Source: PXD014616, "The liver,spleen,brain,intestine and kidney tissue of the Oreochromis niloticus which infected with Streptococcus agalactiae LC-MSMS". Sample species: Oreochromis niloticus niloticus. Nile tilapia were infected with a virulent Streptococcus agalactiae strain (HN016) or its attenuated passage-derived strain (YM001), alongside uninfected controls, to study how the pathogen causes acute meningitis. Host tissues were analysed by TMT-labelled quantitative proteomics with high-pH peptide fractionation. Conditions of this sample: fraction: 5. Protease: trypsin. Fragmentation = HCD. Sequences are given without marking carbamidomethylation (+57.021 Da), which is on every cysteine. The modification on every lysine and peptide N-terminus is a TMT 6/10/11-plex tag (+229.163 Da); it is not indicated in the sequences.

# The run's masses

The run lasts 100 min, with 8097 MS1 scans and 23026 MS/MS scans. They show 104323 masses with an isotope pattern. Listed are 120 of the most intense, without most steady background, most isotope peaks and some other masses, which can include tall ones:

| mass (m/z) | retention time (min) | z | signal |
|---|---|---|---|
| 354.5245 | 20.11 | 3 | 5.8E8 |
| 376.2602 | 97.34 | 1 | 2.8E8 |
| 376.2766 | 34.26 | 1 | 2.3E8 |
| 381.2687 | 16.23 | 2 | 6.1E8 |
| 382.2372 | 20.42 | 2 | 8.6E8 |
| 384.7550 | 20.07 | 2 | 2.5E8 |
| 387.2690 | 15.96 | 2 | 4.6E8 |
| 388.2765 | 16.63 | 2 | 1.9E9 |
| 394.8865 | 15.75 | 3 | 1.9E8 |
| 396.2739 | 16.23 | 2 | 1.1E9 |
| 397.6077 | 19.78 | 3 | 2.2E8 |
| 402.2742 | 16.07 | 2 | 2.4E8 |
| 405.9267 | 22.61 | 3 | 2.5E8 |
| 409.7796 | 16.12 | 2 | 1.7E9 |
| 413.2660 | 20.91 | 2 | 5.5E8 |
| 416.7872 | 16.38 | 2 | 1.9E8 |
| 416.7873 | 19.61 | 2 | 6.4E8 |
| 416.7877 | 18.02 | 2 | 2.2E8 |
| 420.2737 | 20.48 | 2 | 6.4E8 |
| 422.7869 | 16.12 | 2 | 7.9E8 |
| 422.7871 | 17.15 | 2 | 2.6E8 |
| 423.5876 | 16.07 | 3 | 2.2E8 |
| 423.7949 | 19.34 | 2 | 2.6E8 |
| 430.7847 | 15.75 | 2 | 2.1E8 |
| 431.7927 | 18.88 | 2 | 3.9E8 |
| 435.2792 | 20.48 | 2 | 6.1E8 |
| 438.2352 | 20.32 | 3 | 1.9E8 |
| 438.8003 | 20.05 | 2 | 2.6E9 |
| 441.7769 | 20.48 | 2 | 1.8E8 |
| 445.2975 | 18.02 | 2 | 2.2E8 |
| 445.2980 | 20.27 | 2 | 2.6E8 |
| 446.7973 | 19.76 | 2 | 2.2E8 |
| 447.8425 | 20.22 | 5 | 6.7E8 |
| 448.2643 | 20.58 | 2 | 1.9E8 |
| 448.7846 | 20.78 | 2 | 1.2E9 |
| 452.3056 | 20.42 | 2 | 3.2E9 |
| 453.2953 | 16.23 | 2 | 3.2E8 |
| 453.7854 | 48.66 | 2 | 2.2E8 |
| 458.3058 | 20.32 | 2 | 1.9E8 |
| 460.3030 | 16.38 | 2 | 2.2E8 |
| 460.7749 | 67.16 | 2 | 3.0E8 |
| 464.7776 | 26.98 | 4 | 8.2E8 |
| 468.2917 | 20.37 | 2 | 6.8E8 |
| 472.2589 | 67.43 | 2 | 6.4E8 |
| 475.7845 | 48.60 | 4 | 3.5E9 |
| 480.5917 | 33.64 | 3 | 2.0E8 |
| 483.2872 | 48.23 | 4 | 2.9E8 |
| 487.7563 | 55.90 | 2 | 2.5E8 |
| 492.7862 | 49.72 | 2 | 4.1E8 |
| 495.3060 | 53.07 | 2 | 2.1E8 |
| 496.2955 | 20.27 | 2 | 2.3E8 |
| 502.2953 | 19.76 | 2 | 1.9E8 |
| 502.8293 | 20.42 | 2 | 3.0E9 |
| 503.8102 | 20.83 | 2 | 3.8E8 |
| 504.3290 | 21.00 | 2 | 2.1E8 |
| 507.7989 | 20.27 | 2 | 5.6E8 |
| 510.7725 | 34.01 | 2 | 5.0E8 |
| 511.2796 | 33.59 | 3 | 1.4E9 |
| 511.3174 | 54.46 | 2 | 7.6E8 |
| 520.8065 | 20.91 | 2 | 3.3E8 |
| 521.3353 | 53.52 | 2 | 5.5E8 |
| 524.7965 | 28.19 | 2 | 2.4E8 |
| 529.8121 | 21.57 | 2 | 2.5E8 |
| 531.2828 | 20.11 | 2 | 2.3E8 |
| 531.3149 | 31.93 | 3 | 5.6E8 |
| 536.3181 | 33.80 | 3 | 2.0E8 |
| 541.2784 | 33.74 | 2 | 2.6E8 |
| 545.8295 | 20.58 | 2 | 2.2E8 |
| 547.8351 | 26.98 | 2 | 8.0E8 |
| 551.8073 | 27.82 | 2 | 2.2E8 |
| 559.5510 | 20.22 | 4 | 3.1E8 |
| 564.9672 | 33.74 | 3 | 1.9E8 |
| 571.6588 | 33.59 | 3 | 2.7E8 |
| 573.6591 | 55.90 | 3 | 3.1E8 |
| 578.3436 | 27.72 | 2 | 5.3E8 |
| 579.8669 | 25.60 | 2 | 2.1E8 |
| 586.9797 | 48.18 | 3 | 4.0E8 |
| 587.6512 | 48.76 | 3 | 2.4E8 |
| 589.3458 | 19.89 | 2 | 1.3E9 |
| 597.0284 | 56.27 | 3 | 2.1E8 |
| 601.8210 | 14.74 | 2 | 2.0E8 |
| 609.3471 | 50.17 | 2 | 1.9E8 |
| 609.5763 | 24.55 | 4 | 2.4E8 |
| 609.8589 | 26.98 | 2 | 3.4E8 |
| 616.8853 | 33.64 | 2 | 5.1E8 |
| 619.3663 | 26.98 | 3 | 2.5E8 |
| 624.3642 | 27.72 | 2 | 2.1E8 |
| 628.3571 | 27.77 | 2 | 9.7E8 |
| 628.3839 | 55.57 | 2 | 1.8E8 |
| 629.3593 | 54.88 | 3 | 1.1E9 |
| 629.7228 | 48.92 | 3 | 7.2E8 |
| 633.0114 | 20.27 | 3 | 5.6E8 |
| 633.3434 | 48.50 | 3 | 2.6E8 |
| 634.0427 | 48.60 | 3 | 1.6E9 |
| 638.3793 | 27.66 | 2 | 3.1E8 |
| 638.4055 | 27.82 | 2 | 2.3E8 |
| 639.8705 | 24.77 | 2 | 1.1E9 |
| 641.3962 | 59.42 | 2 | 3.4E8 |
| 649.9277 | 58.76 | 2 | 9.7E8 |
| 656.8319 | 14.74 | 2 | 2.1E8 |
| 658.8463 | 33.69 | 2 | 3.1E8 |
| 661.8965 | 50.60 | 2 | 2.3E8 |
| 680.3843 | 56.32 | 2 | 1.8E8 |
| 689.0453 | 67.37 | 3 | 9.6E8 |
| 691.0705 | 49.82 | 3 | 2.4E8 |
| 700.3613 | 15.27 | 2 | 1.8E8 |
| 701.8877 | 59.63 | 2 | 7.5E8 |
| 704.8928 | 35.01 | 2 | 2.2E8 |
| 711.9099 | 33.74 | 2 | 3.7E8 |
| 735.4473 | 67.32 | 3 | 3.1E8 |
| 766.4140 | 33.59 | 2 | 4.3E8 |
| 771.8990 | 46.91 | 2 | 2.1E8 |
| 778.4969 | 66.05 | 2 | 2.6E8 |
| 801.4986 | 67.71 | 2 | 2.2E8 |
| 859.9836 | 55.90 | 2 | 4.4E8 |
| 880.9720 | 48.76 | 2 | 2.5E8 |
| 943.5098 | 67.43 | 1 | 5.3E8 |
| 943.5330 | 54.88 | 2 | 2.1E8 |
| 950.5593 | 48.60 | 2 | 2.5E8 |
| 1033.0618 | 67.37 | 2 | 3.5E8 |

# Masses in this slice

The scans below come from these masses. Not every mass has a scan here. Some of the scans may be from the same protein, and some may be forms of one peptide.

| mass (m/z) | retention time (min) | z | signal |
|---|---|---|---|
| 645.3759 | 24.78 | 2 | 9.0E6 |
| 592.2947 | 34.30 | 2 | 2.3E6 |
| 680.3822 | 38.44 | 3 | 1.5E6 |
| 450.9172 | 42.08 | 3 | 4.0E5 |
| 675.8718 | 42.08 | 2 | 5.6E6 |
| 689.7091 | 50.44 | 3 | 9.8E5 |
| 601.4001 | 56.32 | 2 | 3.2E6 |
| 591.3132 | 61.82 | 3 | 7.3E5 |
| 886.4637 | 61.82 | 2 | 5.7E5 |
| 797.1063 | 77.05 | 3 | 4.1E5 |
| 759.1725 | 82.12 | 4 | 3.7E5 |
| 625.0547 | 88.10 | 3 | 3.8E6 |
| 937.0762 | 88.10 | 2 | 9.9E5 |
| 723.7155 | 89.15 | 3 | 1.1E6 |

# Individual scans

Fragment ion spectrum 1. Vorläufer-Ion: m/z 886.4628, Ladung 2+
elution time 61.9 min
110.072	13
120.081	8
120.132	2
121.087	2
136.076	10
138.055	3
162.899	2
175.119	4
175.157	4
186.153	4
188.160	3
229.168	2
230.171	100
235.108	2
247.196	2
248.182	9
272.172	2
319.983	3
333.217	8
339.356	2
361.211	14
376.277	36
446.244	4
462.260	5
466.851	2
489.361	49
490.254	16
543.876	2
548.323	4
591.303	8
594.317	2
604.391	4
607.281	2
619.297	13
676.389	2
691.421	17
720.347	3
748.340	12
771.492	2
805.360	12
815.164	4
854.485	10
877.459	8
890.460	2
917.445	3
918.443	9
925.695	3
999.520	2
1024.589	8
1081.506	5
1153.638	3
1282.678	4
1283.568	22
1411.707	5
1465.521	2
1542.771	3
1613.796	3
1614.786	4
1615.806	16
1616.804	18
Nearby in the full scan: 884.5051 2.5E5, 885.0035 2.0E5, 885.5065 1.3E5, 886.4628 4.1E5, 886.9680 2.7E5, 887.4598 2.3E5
Candidates:
* MEEEGLYSDLK - 99%
Protein: T-cell surface glycoprotein CD3 zeta chain (cd247, I3JR30)
Peak assignments: Imm-Y at 136.08 | intact tag at 230.17 | a1 at 333.22 | b1 at 361.21 | y1 at 376.28 | a2 at 462.26 | y2 at 489.36 | b2 at 490.25 | a3 at 591.30 | y3 at 604.39 | b3 at 619.30 | y4 at 691.42 | a4 at 720.35 | b4 at 748.34 | b5 at 805.36 | y5 at 854.49 | precursor-18^2 at 877.46 | b6 at 918.44 | y7 at 1024.59 | b7 at 1081.51 | y8 at 1153.64 | y9 at 1282.68 | b9 at 1283.57 | y10 at 1411.71

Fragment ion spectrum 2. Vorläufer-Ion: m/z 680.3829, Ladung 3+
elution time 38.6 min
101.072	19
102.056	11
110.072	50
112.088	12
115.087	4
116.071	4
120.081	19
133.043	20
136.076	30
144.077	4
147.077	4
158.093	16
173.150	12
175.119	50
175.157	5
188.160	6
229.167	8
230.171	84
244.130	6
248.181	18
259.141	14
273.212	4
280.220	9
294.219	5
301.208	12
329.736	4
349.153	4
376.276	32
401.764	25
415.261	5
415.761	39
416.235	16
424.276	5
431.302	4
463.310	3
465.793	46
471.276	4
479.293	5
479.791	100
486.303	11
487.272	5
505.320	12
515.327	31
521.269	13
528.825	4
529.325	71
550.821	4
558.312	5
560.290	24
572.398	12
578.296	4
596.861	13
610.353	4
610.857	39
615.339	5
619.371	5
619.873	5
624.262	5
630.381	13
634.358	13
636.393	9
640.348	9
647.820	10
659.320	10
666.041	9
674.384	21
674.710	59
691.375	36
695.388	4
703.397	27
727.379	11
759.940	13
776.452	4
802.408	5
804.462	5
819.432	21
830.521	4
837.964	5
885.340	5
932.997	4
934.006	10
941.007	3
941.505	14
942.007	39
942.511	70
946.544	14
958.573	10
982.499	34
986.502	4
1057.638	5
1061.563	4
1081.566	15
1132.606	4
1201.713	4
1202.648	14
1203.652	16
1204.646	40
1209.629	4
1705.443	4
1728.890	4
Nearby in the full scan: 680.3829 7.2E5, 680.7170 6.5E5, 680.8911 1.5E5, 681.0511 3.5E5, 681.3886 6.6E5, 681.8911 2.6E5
Candidates:
* KNEQVYQGLSSATR - 99%
Protein: T-cell surface glycoprotein CD3 zeta chain (cd247, I3JR30)
Peak assignments: Imm-Q at 101.07 | Imm-E at 102.06 | Imm-R-17 at 112.09 | Imm-Y at 136.08 | y1-17 at 158.09 | y1 at 175.12 | intact tag at 230.17 | y2-17 at 259.14 | b1^2 at 294.22 | YQG internal at 349.15 | b3^2 at 415.76 | b4-17^2 at 471.28 | b4^2 at 479.79 | y5 at 521.27 | b5^2 at 529.33 | b6^2 at 610.86 | y6 at 634.36 | precursor-18^3 at 674.38 | precursor-17^3 at 674.71 | y7 at 691.38 | b8^2 at 703.40 | b9^2 at 759.94 | y8-17 at 802.41 | y8 at 819.43 | b3 at 830.52 | b11-18^2 at 837.96 | b4 at 958.57 | y9 at 982.50 | b5 at 1057.64 | y10 at 1081.57 | y11 at 1209.63

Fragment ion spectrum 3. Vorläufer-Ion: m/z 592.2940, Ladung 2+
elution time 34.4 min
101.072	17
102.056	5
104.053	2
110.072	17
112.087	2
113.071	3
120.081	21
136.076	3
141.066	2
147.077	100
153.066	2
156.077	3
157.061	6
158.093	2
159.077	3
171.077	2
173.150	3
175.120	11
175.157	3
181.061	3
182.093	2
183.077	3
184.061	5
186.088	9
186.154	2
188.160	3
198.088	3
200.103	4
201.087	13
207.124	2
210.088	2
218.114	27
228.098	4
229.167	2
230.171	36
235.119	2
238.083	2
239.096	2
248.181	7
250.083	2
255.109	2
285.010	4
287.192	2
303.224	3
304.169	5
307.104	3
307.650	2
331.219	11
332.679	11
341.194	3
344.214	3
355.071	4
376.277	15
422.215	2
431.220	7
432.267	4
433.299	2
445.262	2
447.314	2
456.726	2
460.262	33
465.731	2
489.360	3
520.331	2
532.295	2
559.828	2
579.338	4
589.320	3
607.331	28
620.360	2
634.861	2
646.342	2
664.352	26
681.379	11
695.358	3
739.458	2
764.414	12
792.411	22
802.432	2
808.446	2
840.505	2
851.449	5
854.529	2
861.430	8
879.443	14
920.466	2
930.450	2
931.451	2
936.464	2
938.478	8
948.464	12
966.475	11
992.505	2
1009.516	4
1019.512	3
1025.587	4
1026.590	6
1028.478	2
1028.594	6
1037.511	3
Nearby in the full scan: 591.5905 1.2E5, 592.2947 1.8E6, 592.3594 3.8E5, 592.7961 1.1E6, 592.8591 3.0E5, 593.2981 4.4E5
Candidates:
* TEFGQSSAQ - 99%
Protein: AMP deaminase (AMPD3, A0A669CFR6)
Peak assignments: Imm-Q at 101.07 | Imm-E at 102.06 | Imm-F at 120.08 | SA-18 internal at 141.07 | y1 at 147.08 | GQ-28 internal at 158.09 | SA internal at 159.08 | GQ internal at 186.09 | y2-18 at 200.10 | y2-17 at 201.09 | y2 at 218.11 | intact tag at 230.17 | a1 at 303.22 | b1 at 331.22 | a2 at 432.27 | b2 at 460.26 | a3 at 579.34 | b3-18 at 589.32 | b3 at 607.33 | b4-18 at 646.34 | b4 at 664.35 | a5 at 764.41 | b5 at 792.41 | a6 at 851.45 | b6-18 at 861.43 | b6 at 879.44 | a7 at 938.48 | b7-18 at 948.46 | b7 at 966.48 | a8 at 1009.52 | b8 at 1037.51

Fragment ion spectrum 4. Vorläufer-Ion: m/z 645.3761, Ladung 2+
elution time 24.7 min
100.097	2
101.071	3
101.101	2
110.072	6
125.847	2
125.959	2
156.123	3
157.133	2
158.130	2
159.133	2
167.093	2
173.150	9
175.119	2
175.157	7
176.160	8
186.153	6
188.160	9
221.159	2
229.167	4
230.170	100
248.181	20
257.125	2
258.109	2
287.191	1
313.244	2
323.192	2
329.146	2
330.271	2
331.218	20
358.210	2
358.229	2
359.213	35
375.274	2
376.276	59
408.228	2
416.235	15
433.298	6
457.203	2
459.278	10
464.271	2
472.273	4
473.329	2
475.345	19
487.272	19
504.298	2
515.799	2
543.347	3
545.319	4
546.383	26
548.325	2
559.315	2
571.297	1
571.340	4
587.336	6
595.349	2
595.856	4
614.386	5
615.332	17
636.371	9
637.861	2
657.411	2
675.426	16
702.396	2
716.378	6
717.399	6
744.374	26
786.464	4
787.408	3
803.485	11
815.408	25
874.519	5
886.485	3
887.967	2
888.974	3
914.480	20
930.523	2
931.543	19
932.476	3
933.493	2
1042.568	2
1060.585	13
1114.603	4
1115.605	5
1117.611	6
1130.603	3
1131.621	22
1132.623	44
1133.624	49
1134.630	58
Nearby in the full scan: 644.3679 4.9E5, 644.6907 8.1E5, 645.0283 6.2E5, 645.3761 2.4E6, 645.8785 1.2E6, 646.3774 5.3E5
Candidates:
* EGAQEAVK - 99%
Protein: Synaptotagmin binding, cytoplasmic RNA interacting protein (SYNCRIP, I3KR78)
Peak assignments: Imm-Q at 101.07 | intact tag at 230.17 | GAQ internal at 257.13 | QE internal at 258.11 | AQE internal at 329.15 | a1 at 331.22 | b1 at 359.21 | y1 at 376.28 | b2 at 416.24 | a3 at 459.28 | y2 at 475.35 | b3 at 487.27 | y3 at 546.38 | a4 at 587.34 | b4 at 615.33 | precursor-18^2 at 636.37 | y4-18 at 657.41 | y4 at 675.43 | a5 at 716.38 | b5 at 744.37 | y5-17 at 786.46 | y5 at 803.49 | b6 at 815.41 | y6 at 874.52 | a7 at 886.49 | b7 at 914.48 | y7 at 931.54

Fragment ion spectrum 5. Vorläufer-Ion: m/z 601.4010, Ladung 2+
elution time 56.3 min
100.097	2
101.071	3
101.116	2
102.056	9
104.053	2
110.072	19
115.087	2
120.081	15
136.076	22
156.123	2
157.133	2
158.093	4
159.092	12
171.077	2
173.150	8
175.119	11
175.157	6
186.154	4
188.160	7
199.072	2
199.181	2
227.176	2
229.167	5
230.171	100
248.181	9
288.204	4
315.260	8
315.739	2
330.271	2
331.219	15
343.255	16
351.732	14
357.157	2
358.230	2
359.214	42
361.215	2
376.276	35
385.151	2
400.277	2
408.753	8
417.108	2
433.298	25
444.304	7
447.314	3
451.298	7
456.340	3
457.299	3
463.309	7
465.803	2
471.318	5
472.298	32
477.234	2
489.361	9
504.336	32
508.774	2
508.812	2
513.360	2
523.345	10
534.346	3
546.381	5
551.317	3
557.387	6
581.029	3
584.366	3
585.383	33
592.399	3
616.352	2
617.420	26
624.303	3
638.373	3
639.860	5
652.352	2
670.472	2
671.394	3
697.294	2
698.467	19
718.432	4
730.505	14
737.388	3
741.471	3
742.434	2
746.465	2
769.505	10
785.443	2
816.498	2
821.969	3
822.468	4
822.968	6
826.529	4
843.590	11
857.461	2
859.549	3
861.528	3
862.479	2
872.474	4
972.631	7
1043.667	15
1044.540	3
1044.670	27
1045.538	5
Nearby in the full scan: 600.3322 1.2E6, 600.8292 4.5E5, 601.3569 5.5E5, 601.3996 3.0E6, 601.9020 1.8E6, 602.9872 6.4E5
Candidates:
* ELLLAGK - 98%
Protein: Dynactin subunit 4 (DCTN4, I3KMJ2)
Peak assignments: Imm-E at 102.06 | intact tag at 230.17 | a1 at 331.22 | b1 at 359.21 | y1 at 376.28 | y2 at 433.30 | a2 at 444.30 | b2 at 472.30 | y3 at 504.34 | a3 at 557.39 | b3 at 585.38 | precursor-18^2 at 592.40 | y4 at 617.42 | a4 at 670.47 | b4 at 698.47 | y5 at 730.51 | b5 at 769.51 | b6 at 826.53 | y6 at 843.59

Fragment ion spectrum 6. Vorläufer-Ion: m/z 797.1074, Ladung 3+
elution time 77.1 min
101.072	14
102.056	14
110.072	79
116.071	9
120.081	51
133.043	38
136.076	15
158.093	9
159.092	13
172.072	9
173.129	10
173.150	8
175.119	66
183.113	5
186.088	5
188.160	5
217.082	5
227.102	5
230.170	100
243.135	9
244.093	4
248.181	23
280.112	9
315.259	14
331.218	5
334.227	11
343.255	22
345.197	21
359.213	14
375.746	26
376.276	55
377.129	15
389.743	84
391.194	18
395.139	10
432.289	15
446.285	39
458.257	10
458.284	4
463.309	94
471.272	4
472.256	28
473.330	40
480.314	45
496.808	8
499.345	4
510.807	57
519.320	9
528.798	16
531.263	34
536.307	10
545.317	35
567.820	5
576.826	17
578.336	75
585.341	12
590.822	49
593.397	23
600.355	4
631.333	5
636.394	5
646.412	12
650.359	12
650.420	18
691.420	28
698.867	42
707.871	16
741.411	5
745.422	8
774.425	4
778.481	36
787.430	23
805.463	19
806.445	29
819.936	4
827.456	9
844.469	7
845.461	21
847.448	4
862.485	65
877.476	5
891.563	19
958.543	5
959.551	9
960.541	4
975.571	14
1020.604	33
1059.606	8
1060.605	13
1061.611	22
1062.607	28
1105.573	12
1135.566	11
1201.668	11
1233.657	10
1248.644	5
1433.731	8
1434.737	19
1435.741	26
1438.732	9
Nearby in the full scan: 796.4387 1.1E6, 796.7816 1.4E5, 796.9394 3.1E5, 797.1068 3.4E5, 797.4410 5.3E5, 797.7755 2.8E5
Candidates:
* IHLGQLECFSLGNLDSK - 99%
Protein: GDP-mannose 4,6 dehydratase (GMDS, A0A669F161)
Peak assignments: Imm-Q at 101.07 | Imm-E at 102.06 | Imm-H at 110.07 | Imm-F at 120.08 | Imm-C(cam) at 133.04 | GQ-28 internal at 158.09 | GN internal at 172.07 | GQ internal at 186.09 | intact tag at 230.17 | LE internal at 243.14 | a1 at 315.26 | b1 at 343.26 | y1 at 376.28 | CFS-18 internal at 377.13 | b5^2 at 389.74 | CFS internal at 395.14 | b6^2 at 446.29 | y2 at 463.31 | b2 at 480.31 | b7^2 at 510.81 | y3 at 578.34 | b8^2 at 590.82 | b3 at 593.40 | b4 at 650.42 | y4 at 691.42 | b10-18^2 at 698.87 | b10^2 at 707.87 | b5 at 778.48 | y5 at 805.46 | y6-18 at 844.47 | y6-17 at 845.46 | y6 at 862.49 | b6 at 891.56 | y7-17 at 958.54 | y7 at 975.57 | b7 at 1020.60 | y8 at 1062.61
Probably mixed in: VLGFCHLLLPEDQYPK, 3+, precursor 796.45. Ions: y2 at 473.33 | b3 at 499.35 | y3 at 636.39 | b4 at 646.41 | b5 at 806.45 | y7 at 1105.57

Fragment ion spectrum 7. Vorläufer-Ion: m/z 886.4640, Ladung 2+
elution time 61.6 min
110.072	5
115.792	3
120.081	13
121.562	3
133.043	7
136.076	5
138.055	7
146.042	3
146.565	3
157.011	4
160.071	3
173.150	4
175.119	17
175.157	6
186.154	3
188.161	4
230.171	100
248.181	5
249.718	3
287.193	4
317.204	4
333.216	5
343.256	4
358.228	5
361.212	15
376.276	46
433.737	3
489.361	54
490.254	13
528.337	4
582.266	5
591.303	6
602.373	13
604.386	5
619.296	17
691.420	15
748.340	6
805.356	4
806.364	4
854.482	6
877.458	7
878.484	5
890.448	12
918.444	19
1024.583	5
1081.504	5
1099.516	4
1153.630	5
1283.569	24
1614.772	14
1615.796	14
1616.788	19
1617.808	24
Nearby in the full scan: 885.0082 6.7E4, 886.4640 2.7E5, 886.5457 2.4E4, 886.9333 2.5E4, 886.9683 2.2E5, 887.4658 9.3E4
The same precursor as scan 1 and at about the same time. Shared peaks include scan 1's b9, y1, y2, y3, y4, y5, y7 and y8.
Candidates:
* MEEEGLYSDLK - 99%
Protein: T-cell surface glycoprotein CD3 zeta chain (cd247, I3JR30)
Peak assignments: Imm-Y at 136.08 | intact tag at 230.17 | a1 at 333.22 | b1 at 361.21 | y1 at 376.28 | y2 at 489.36 | b2 at 490.25 | a3 at 591.30 | y3 at 604.39 | b3 at 619.30 | y4 at 691.42 | b4 at 748.34 | b5 at 805.36 | y5 at 854.48 | precursor-18^2 at 877.46 | a6 at 890.45 | b6 at 918.44 | y7 at 1024.58 | b7 at 1081.50 | y8 at 1153.63 | b9 at 1283.57

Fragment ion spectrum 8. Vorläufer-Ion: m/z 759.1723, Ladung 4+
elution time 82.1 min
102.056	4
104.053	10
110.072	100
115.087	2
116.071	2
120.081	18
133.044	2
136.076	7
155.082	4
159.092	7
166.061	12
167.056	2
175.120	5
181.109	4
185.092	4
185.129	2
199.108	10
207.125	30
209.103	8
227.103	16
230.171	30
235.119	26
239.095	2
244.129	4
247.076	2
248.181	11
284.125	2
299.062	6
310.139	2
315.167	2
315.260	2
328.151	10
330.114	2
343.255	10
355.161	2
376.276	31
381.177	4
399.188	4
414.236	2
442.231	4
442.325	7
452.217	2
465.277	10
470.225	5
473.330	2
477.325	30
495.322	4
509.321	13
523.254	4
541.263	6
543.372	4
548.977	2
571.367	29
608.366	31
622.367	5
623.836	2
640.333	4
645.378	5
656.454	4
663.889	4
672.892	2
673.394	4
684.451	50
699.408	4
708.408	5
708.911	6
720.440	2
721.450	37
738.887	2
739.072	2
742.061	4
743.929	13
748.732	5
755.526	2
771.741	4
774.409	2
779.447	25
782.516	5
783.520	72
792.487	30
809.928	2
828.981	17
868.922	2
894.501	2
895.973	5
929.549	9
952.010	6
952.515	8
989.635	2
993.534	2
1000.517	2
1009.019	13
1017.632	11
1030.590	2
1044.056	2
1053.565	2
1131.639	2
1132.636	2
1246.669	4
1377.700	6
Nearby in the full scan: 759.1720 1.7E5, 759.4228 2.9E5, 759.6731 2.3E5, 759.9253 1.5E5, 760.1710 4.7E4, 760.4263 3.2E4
Candidates:
* LVELVPHPETAAAVMDTTHALMTK - 99%
Protein: Crystallin, lambda 1 (CRYL1, I3KF96)
Peak assignments: Imm-E at 102.06 | Imm-M at 104.05 | Imm-H at 110.07 | HA-28 internal at 181.11 | AL internal at 185.13 | PE-28 internal at 199.11 | PH-28 internal at 207.13 | HA internal at 209.10 | PE internal at 227.10 | intact tag at 230.17 | PH internal at 235.12 | TAA internal at 244.13 | MD internal at 247.08 | PET-18 internal at 310.14 | TAAA internal at 315.17 | a1 at 315.26 | PET internal at 328.15 | b1 at 343.26 | y1 at 376.28 | PETA internal at 399.19 | b2 at 442.33 | y6^2 at 465.28 | PETAA internal at 470.23 | y2 at 477.33 | b7^2 at 509.32 | PETAAA internal at 541.26 | a3 at 543.37 | b3 at 571.37 | y3 at 608.37 | b9^2 at 622.37 | y9^2 at 623.84 | a4 at 656.45 | b10-18^2 at 663.89 | b10^2 at 672.89 | b4 at 684.45 | b11-18^2 at 699.41 | b11^2 at 708.41 | b11^2 M+1 at 708.91 | y4 at 721.45 | y11^2 at 738.89 | b12^2 at 743.93 | a5 at 755.53 | b20^3 at 771.74 | y12^2 at 774.41 | b13^2 at 779.45 | b5 at 783.52 | y5 at 792.49 | y13^2 at 809.93 | b14^2 at 828.98 | b15^2 at 894.50 | y15^2 at 895.97 | y6 at 929.55 | b16^2 at 952.01 | b16^2 M+1 at 952.52 | a7 at 989.64 | b17-18^2 at 993.53 | y17^2 at 1009.02 | b7 at 1017.63 | y7 at 1030.59 | b18-18^2 at 1044.06 | y8 at 1131.64 | y8 M+1 at 1132.64 | y9 at 1246.67 | y10 at 1377.70

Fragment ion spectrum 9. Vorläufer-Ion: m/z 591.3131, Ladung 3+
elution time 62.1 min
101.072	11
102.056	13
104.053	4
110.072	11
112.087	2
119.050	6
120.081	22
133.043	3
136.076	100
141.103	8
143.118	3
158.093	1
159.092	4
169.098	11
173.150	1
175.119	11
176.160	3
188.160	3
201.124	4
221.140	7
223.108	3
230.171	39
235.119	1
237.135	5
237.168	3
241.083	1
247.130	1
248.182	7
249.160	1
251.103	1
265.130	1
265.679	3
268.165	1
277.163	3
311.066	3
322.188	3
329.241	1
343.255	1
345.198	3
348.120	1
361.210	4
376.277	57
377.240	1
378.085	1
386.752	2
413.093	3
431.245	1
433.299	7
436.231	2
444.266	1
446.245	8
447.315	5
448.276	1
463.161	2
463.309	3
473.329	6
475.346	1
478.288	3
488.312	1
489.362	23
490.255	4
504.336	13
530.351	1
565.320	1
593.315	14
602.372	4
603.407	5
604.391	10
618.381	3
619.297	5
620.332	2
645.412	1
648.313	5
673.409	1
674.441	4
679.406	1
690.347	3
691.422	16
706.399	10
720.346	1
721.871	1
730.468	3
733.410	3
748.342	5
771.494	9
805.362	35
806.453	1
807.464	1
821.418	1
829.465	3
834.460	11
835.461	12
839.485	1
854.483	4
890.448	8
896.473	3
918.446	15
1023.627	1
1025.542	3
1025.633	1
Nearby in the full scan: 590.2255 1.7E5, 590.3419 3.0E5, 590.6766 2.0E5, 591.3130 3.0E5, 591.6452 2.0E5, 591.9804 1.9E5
The same neutral mass as scan 7, in a different charge state. Shared peaks include scan 7's b4, b5, b6, y1, y2, y3, y4 and y5.
Candidates:
* MEEEGLYSDLK - 99%
Protein: T-cell surface glycoprotein CD3 zeta chain (cd247, I3JR30)
Peak assignments: Imm-E at 102.06 | Imm-M at 104.05 | Imm-Y at 136.08 | YS-28 internal at 223.11 | intact tag at 230.17 | YS internal at 251.10 | b1 at 361.21 | y1 at 376.28 | y2 at 489.36 | b2 at 490.26 | y3 at 604.39 | b3 at 619.30 | y4-18 at 673.41 | y4 at 691.42 | a4 at 720.35 | b4 at 748.34 | b5 at 805.36 | y5 at 854.48 | a6 at 890.45 | b6 at 918.45

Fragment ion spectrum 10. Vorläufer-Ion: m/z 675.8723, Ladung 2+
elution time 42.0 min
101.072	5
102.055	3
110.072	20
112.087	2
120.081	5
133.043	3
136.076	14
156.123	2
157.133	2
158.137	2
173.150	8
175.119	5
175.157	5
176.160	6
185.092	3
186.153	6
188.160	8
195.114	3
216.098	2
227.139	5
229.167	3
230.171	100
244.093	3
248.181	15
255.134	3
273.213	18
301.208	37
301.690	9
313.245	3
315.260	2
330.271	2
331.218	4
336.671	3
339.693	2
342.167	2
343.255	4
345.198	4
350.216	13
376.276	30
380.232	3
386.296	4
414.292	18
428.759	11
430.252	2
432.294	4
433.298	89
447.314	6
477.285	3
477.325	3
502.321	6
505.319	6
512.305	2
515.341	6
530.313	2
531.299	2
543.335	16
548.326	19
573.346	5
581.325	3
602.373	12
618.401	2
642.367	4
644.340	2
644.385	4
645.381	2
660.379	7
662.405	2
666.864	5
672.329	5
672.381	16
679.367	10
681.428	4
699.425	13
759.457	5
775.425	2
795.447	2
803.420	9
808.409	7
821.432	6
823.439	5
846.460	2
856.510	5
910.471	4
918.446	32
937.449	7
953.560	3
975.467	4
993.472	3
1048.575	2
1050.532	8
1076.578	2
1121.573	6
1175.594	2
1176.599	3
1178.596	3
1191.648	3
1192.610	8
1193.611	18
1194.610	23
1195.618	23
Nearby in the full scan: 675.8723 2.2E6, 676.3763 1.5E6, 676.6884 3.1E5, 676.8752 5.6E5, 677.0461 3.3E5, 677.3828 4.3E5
Candidates:
* ALEEMN[Deamidated]GK - 99%
Protein: Synaptotagmin binding, cytoplasmic RNA interacting protein (SYNCRIP, I3KR78)
Peak assignments: Imm-E at 102.06 | intact tag at 230.17 | a1 at 273.21 | b1 at 301.21 | y1 at 376.28 | a2 at 386.30 | b2 at 414.29 | y2 at 433.30 | a3 at 515.34 | y3-18 at 530.31 | y3-17 at 531.30 | b3 at 543.34 | y3 at 548.33 | a4 at 644.39 | precursor-18^2 at 666.86 | b4 at 672.38 | y4 at 679.37 | a5 at 775.43 | b5 at 803.42 | y5 at 808.41 | b6 at 918.45 | y6 at 937.45 | b7 at 975.47 | y7 at 1050.53

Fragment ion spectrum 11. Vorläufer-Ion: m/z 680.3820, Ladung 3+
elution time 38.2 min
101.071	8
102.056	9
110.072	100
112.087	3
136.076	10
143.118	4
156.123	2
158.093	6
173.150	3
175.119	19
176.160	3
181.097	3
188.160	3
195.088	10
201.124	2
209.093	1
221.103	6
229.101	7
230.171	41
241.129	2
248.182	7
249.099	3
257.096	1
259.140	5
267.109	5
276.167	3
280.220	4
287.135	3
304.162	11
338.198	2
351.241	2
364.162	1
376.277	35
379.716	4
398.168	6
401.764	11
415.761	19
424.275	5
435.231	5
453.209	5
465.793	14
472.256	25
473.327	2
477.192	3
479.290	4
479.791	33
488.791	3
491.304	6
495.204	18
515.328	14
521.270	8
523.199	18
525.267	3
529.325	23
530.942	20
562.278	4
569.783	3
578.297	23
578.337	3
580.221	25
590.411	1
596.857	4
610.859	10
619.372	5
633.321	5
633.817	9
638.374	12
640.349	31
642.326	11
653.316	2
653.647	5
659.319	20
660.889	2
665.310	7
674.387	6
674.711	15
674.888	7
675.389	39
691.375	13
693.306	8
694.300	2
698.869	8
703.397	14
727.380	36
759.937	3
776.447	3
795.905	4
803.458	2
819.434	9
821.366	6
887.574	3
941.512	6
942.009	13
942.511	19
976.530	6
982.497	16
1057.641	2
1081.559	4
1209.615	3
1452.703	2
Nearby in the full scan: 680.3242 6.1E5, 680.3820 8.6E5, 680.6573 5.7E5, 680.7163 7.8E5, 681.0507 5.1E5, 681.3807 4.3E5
The same precursor as scan 2 and at about the same time. Recurring here: that scan's b9^2, y1, y5, y7, y8, y9, y10 and y11.
Candidates:
* KNEQVYQGLSSATR - 99%
Protein: T-cell surface glycoprotein CD3 zeta chain (cd247, I3JR30)
Peak assignments: Imm-Q at 101.07 | Imm-E at 102.06 | Imm-R-17 at 112.09 | Imm-Y at 136.08 | y1-17 at 158.09 | y1 at 175.12 | intact tag at 230.17 | y2-17 at 259.14 | y2 at 276.17 | b2^2 at 351.24 | b3^2 at 415.76 | b4^2 at 479.79 | y5 at 521.27 | b5^2 at 529.33 | b6^2 at 610.86 | precursor-17^3 at 674.71 | b7^2 at 674.89 | y7 at 691.38 | b8^2 at 703.40 | b9^2 at 759.94 | b10^2 at 803.46 | y8 at 819.43 | y9 at 982.50 | b5 at 1057.64 | y10 at 1081.56 | y11 at 1209.62 | y13 at 1452.70

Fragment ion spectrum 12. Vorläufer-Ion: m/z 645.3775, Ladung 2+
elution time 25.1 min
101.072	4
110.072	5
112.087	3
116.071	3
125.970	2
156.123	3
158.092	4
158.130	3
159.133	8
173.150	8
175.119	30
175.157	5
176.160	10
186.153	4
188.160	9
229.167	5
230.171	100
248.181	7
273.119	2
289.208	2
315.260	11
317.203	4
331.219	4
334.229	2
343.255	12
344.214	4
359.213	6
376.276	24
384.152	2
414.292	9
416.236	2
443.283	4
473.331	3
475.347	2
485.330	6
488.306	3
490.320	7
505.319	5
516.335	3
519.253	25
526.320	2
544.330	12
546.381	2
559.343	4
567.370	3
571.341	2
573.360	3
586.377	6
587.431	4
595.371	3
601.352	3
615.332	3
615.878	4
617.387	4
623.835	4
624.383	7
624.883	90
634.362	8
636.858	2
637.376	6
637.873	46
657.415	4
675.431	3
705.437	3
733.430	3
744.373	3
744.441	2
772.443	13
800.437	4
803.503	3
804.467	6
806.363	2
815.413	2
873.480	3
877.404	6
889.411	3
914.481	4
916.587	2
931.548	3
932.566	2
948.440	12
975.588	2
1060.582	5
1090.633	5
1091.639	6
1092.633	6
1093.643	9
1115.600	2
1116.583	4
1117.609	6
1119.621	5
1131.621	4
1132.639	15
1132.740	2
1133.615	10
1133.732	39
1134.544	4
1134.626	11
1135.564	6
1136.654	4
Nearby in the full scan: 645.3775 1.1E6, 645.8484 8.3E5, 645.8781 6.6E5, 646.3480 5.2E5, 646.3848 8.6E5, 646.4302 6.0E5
Same precursor as scan 4 and at about the same time. Recurring here: scan 4's b5, b6, b7, y1, y2, y3, y4 and y7.
Candidates:
* EGAQEAVK - 90%
Protein: Synaptotagmin binding, cytoplasmic RNA interacting protein (SYNCRIP, I3KR78)
Peak assignments: Imm-Q at 101.07 | intact tag at 230.17 | a1 at 331.22 | b1 at 359.21 | y1 at 376.28 | b2 at 416.24 | y2 at 475.35 | y3 at 546.38 | b4 at 615.33 | precursor-17^2 at 636.86 | y4-18 at 657.42 | y4 at 675.43 | b5 at 744.37 | b6 at 815.41 | b7 at 914.48 | y7 at 931.55

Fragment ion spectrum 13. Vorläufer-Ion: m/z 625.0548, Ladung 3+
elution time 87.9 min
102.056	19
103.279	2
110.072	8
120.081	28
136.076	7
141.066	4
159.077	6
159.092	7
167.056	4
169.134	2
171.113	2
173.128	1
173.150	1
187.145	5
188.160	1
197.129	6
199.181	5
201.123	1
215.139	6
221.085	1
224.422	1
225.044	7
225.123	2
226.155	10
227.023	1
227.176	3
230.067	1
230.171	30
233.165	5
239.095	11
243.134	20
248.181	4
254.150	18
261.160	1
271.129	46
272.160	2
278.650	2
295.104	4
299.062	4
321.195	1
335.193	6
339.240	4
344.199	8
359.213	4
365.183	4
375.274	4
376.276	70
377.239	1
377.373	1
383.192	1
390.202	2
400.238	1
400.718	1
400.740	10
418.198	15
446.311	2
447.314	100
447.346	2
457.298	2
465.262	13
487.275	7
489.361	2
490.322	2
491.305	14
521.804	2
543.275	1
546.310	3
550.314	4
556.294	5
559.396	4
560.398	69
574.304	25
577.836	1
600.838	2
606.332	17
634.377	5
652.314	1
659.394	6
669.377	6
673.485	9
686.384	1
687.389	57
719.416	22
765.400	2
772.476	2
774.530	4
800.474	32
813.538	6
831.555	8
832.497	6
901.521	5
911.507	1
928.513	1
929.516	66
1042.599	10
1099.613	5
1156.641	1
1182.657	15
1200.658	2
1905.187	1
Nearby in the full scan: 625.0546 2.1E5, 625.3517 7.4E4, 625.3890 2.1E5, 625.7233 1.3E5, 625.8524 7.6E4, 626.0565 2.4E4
Candidates:
* EQSILELGTLLAK - 99%
Protein: Proteasome 26S subunit, non-ATPase 11b (PSMD11, I3KPC5)
Peak assignments: Imm-E at 102.06 | GT-18 internal at 141.07 | GT internal at 159.08 | LG internal at 171.11 | SI-28 internal at 173.13 | TL-28 internal at 187.15 | TL-18 internal at 197.13 | IL-28 internal at 199.18 | SI internal at 201.12 | TL internal at 215.14 | LE-18 internal at 225.12 | IL internal at 227.18 | intact tag at 230.17 | LE internal at 243.13 | LGT-18 internal at 254.15 | LGT internal at 272.16 | b1 at 359.21 | y1 at 376.28 | y2 at 447.31 | b2 at 487.28 | a3 at 546.31 | b3-18 at 556.29 | y3 at 560.40 | b3 at 574.30 | a4 at 659.39 | b4-18 at 669.38 | y4 at 673.49 | b4 at 687.39 | a5 at 772.48 | y5 at 774.53 | b5 at 800.47 | y6-18 at 813.54 | y6 at 831.56 | a6 at 901.52 | b6-18 at 911.51 | b6 at 929.52 | b7 at 1042.60 | b8 at 1099.61 | b9-18 at 1182.66

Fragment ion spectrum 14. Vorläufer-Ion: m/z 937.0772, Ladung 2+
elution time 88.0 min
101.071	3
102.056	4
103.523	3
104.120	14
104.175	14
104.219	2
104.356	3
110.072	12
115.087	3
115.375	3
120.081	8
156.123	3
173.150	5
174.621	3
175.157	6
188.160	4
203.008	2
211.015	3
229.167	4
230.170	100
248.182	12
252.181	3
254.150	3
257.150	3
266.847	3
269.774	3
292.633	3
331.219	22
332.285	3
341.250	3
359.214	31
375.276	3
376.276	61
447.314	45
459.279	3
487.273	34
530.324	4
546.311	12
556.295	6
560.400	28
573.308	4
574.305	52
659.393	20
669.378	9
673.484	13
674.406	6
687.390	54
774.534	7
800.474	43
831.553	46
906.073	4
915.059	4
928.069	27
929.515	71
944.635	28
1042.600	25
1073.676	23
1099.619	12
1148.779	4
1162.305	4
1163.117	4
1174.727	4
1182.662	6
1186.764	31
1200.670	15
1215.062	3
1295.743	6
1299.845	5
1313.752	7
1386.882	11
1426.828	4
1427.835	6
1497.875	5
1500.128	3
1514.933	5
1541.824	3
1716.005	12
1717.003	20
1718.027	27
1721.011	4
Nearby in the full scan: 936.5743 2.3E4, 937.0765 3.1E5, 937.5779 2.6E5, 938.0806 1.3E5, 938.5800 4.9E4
The same neutral mass as scan 13, at another charge and at about the same time. Recurring here: that scan's b7, b8, y1, y2, y3, y4, y5 and y6.
Candidates:
* EQSILELGTLLAK - 99%
Protein: Proteasome 26S subunit, non-ATPase 11b (PSMD11, I3KPC5)
Peak assignments: Imm-Q at 101.07 | Imm-E at 102.06 | intact tag at 230.17 | a1 at 331.22 | b1 at 359.21 | y1 at 376.28 | y2 at 447.31 | a2 at 459.28 | b2 at 487.27 | a3 at 546.31 | b3-18 at 556.30 | y3 at 560.40 | b3 at 574.31 | a4 at 659.39 | b4-18 at 669.38 | y4 at 673.48 | b4 at 687.39 | y5 at 774.53 | b5 at 800.47 | y6 at 831.55 | precursor-18^2 at 928.07 | b6 at 929.52 | y7 at 944.64 | b7 at 1042.60 | y8 at 1073.68 | b8 at 1099.62 | b9-18 at 1182.66 | y9 at 1186.76 | b9 at 1200.67 | b10-18 at 1295.74 | y10 at 1299.85 | b10 at 1313.75 | y11 at 1386.88 | b11 at 1426.83 | b11 M+1 at 1427.84 | b12 at 1497.88 | y12 at 1514.93

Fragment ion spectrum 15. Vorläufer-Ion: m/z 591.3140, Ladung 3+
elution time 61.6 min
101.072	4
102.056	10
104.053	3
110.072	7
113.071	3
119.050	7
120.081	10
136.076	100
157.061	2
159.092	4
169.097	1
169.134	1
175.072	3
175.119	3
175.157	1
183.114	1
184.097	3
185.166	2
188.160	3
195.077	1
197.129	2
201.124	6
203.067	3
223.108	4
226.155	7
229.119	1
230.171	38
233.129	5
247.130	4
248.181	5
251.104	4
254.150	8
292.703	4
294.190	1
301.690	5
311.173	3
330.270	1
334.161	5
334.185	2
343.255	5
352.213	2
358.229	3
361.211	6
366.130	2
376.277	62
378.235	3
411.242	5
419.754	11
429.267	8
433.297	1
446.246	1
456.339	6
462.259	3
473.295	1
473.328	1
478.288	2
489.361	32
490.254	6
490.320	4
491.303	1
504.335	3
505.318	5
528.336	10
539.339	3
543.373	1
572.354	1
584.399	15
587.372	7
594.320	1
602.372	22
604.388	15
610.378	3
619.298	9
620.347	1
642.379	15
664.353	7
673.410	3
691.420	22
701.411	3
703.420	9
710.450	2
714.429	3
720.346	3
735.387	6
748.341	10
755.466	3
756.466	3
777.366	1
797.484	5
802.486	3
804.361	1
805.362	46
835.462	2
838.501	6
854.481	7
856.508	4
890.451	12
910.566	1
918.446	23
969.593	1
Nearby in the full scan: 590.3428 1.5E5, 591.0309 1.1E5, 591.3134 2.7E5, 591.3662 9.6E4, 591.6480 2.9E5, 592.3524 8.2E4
The same precursor as scan 9. The peaks in common include that scan's b4, b5, b6, y1, y2, y3, y4 and y5.
Candidates:
* MEEEGLYSDLK - 99%
Protein: T-cell surface glycoprotein CD3 zeta chain (cd247, I3JR30)
Peak assignments: Imm-E at 102.06 | Imm-M at 104.05 | Imm-Y at 136.08 | SD-28 internal at 175.07 | DL-28 internal at 201.12 | SD internal at 203.07 | YS-28 internal at 223.11 | DL internal at 229.12 | intact tag at 230.17 | YS internal at 251.10 | b1 at 361.21 | YSD internal at 366.13 | y1 at 376.28 | a2 at 462.26 | y2 at 489.36 | b2 at 490.25 | y3 at 604.39 | b3 at 619.30 | y4-18 at 673.41 | y4 at 691.42 | a4 at 720.35 | b4 at 748.34 | a5 at 777.37 | b5 at 805.36 | y5 at 854.48 | a6 at 890.45 | b6 at 918.45

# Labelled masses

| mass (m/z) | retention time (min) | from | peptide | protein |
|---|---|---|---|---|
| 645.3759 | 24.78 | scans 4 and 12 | EGAQEAVK | SYNCRIP |
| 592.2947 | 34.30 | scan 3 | TEFGQSSAQ | AMPD3 |
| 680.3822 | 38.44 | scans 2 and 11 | KNEQVYQGLSSATR | cd247 |
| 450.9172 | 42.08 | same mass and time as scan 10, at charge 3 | ALEEMN[Deamidated]GK | SYNCRIP |
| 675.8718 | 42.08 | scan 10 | ALEEMN[Deamidated]GK | SYNCRIP |
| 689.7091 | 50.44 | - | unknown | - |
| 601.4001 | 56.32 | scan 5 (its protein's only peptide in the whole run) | ELLLAGK | DCTN4 (rests on one peptide) |
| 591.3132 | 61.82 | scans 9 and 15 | MEEEGLYSDLK | cd247 |
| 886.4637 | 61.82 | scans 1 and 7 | MEEEGLYSDLK | cd247 |
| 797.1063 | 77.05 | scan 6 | IHLGQLECFSLGNLDSK | GMDS |
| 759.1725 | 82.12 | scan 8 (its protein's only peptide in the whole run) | LVELVPHPETAAAVMDTTHALMTK | CRYL1 (rests on one peptide) |
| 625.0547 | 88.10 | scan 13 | EQSILELGTLLAK | PSMD11 |
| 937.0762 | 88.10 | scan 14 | EQSILELGTLLAK | PSMD11 |
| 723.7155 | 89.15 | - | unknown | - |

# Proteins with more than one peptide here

- Scans 1, 2, 7, 9, 11 and 15: 2 peptides of T-cell surface glycoprotein CD3 zeta chain (cd247, I3JR30). These scans cover residues 61-71 and 123-136 of its 150 residues.
- Scans 4, 10 and 12: 2 peptides of Synaptotagmin binding, cytoplasmic RNA interacting protein (SYNCRIP, I3KR78). These scans cover residues 226-233 and 399-406 of its 629 residues.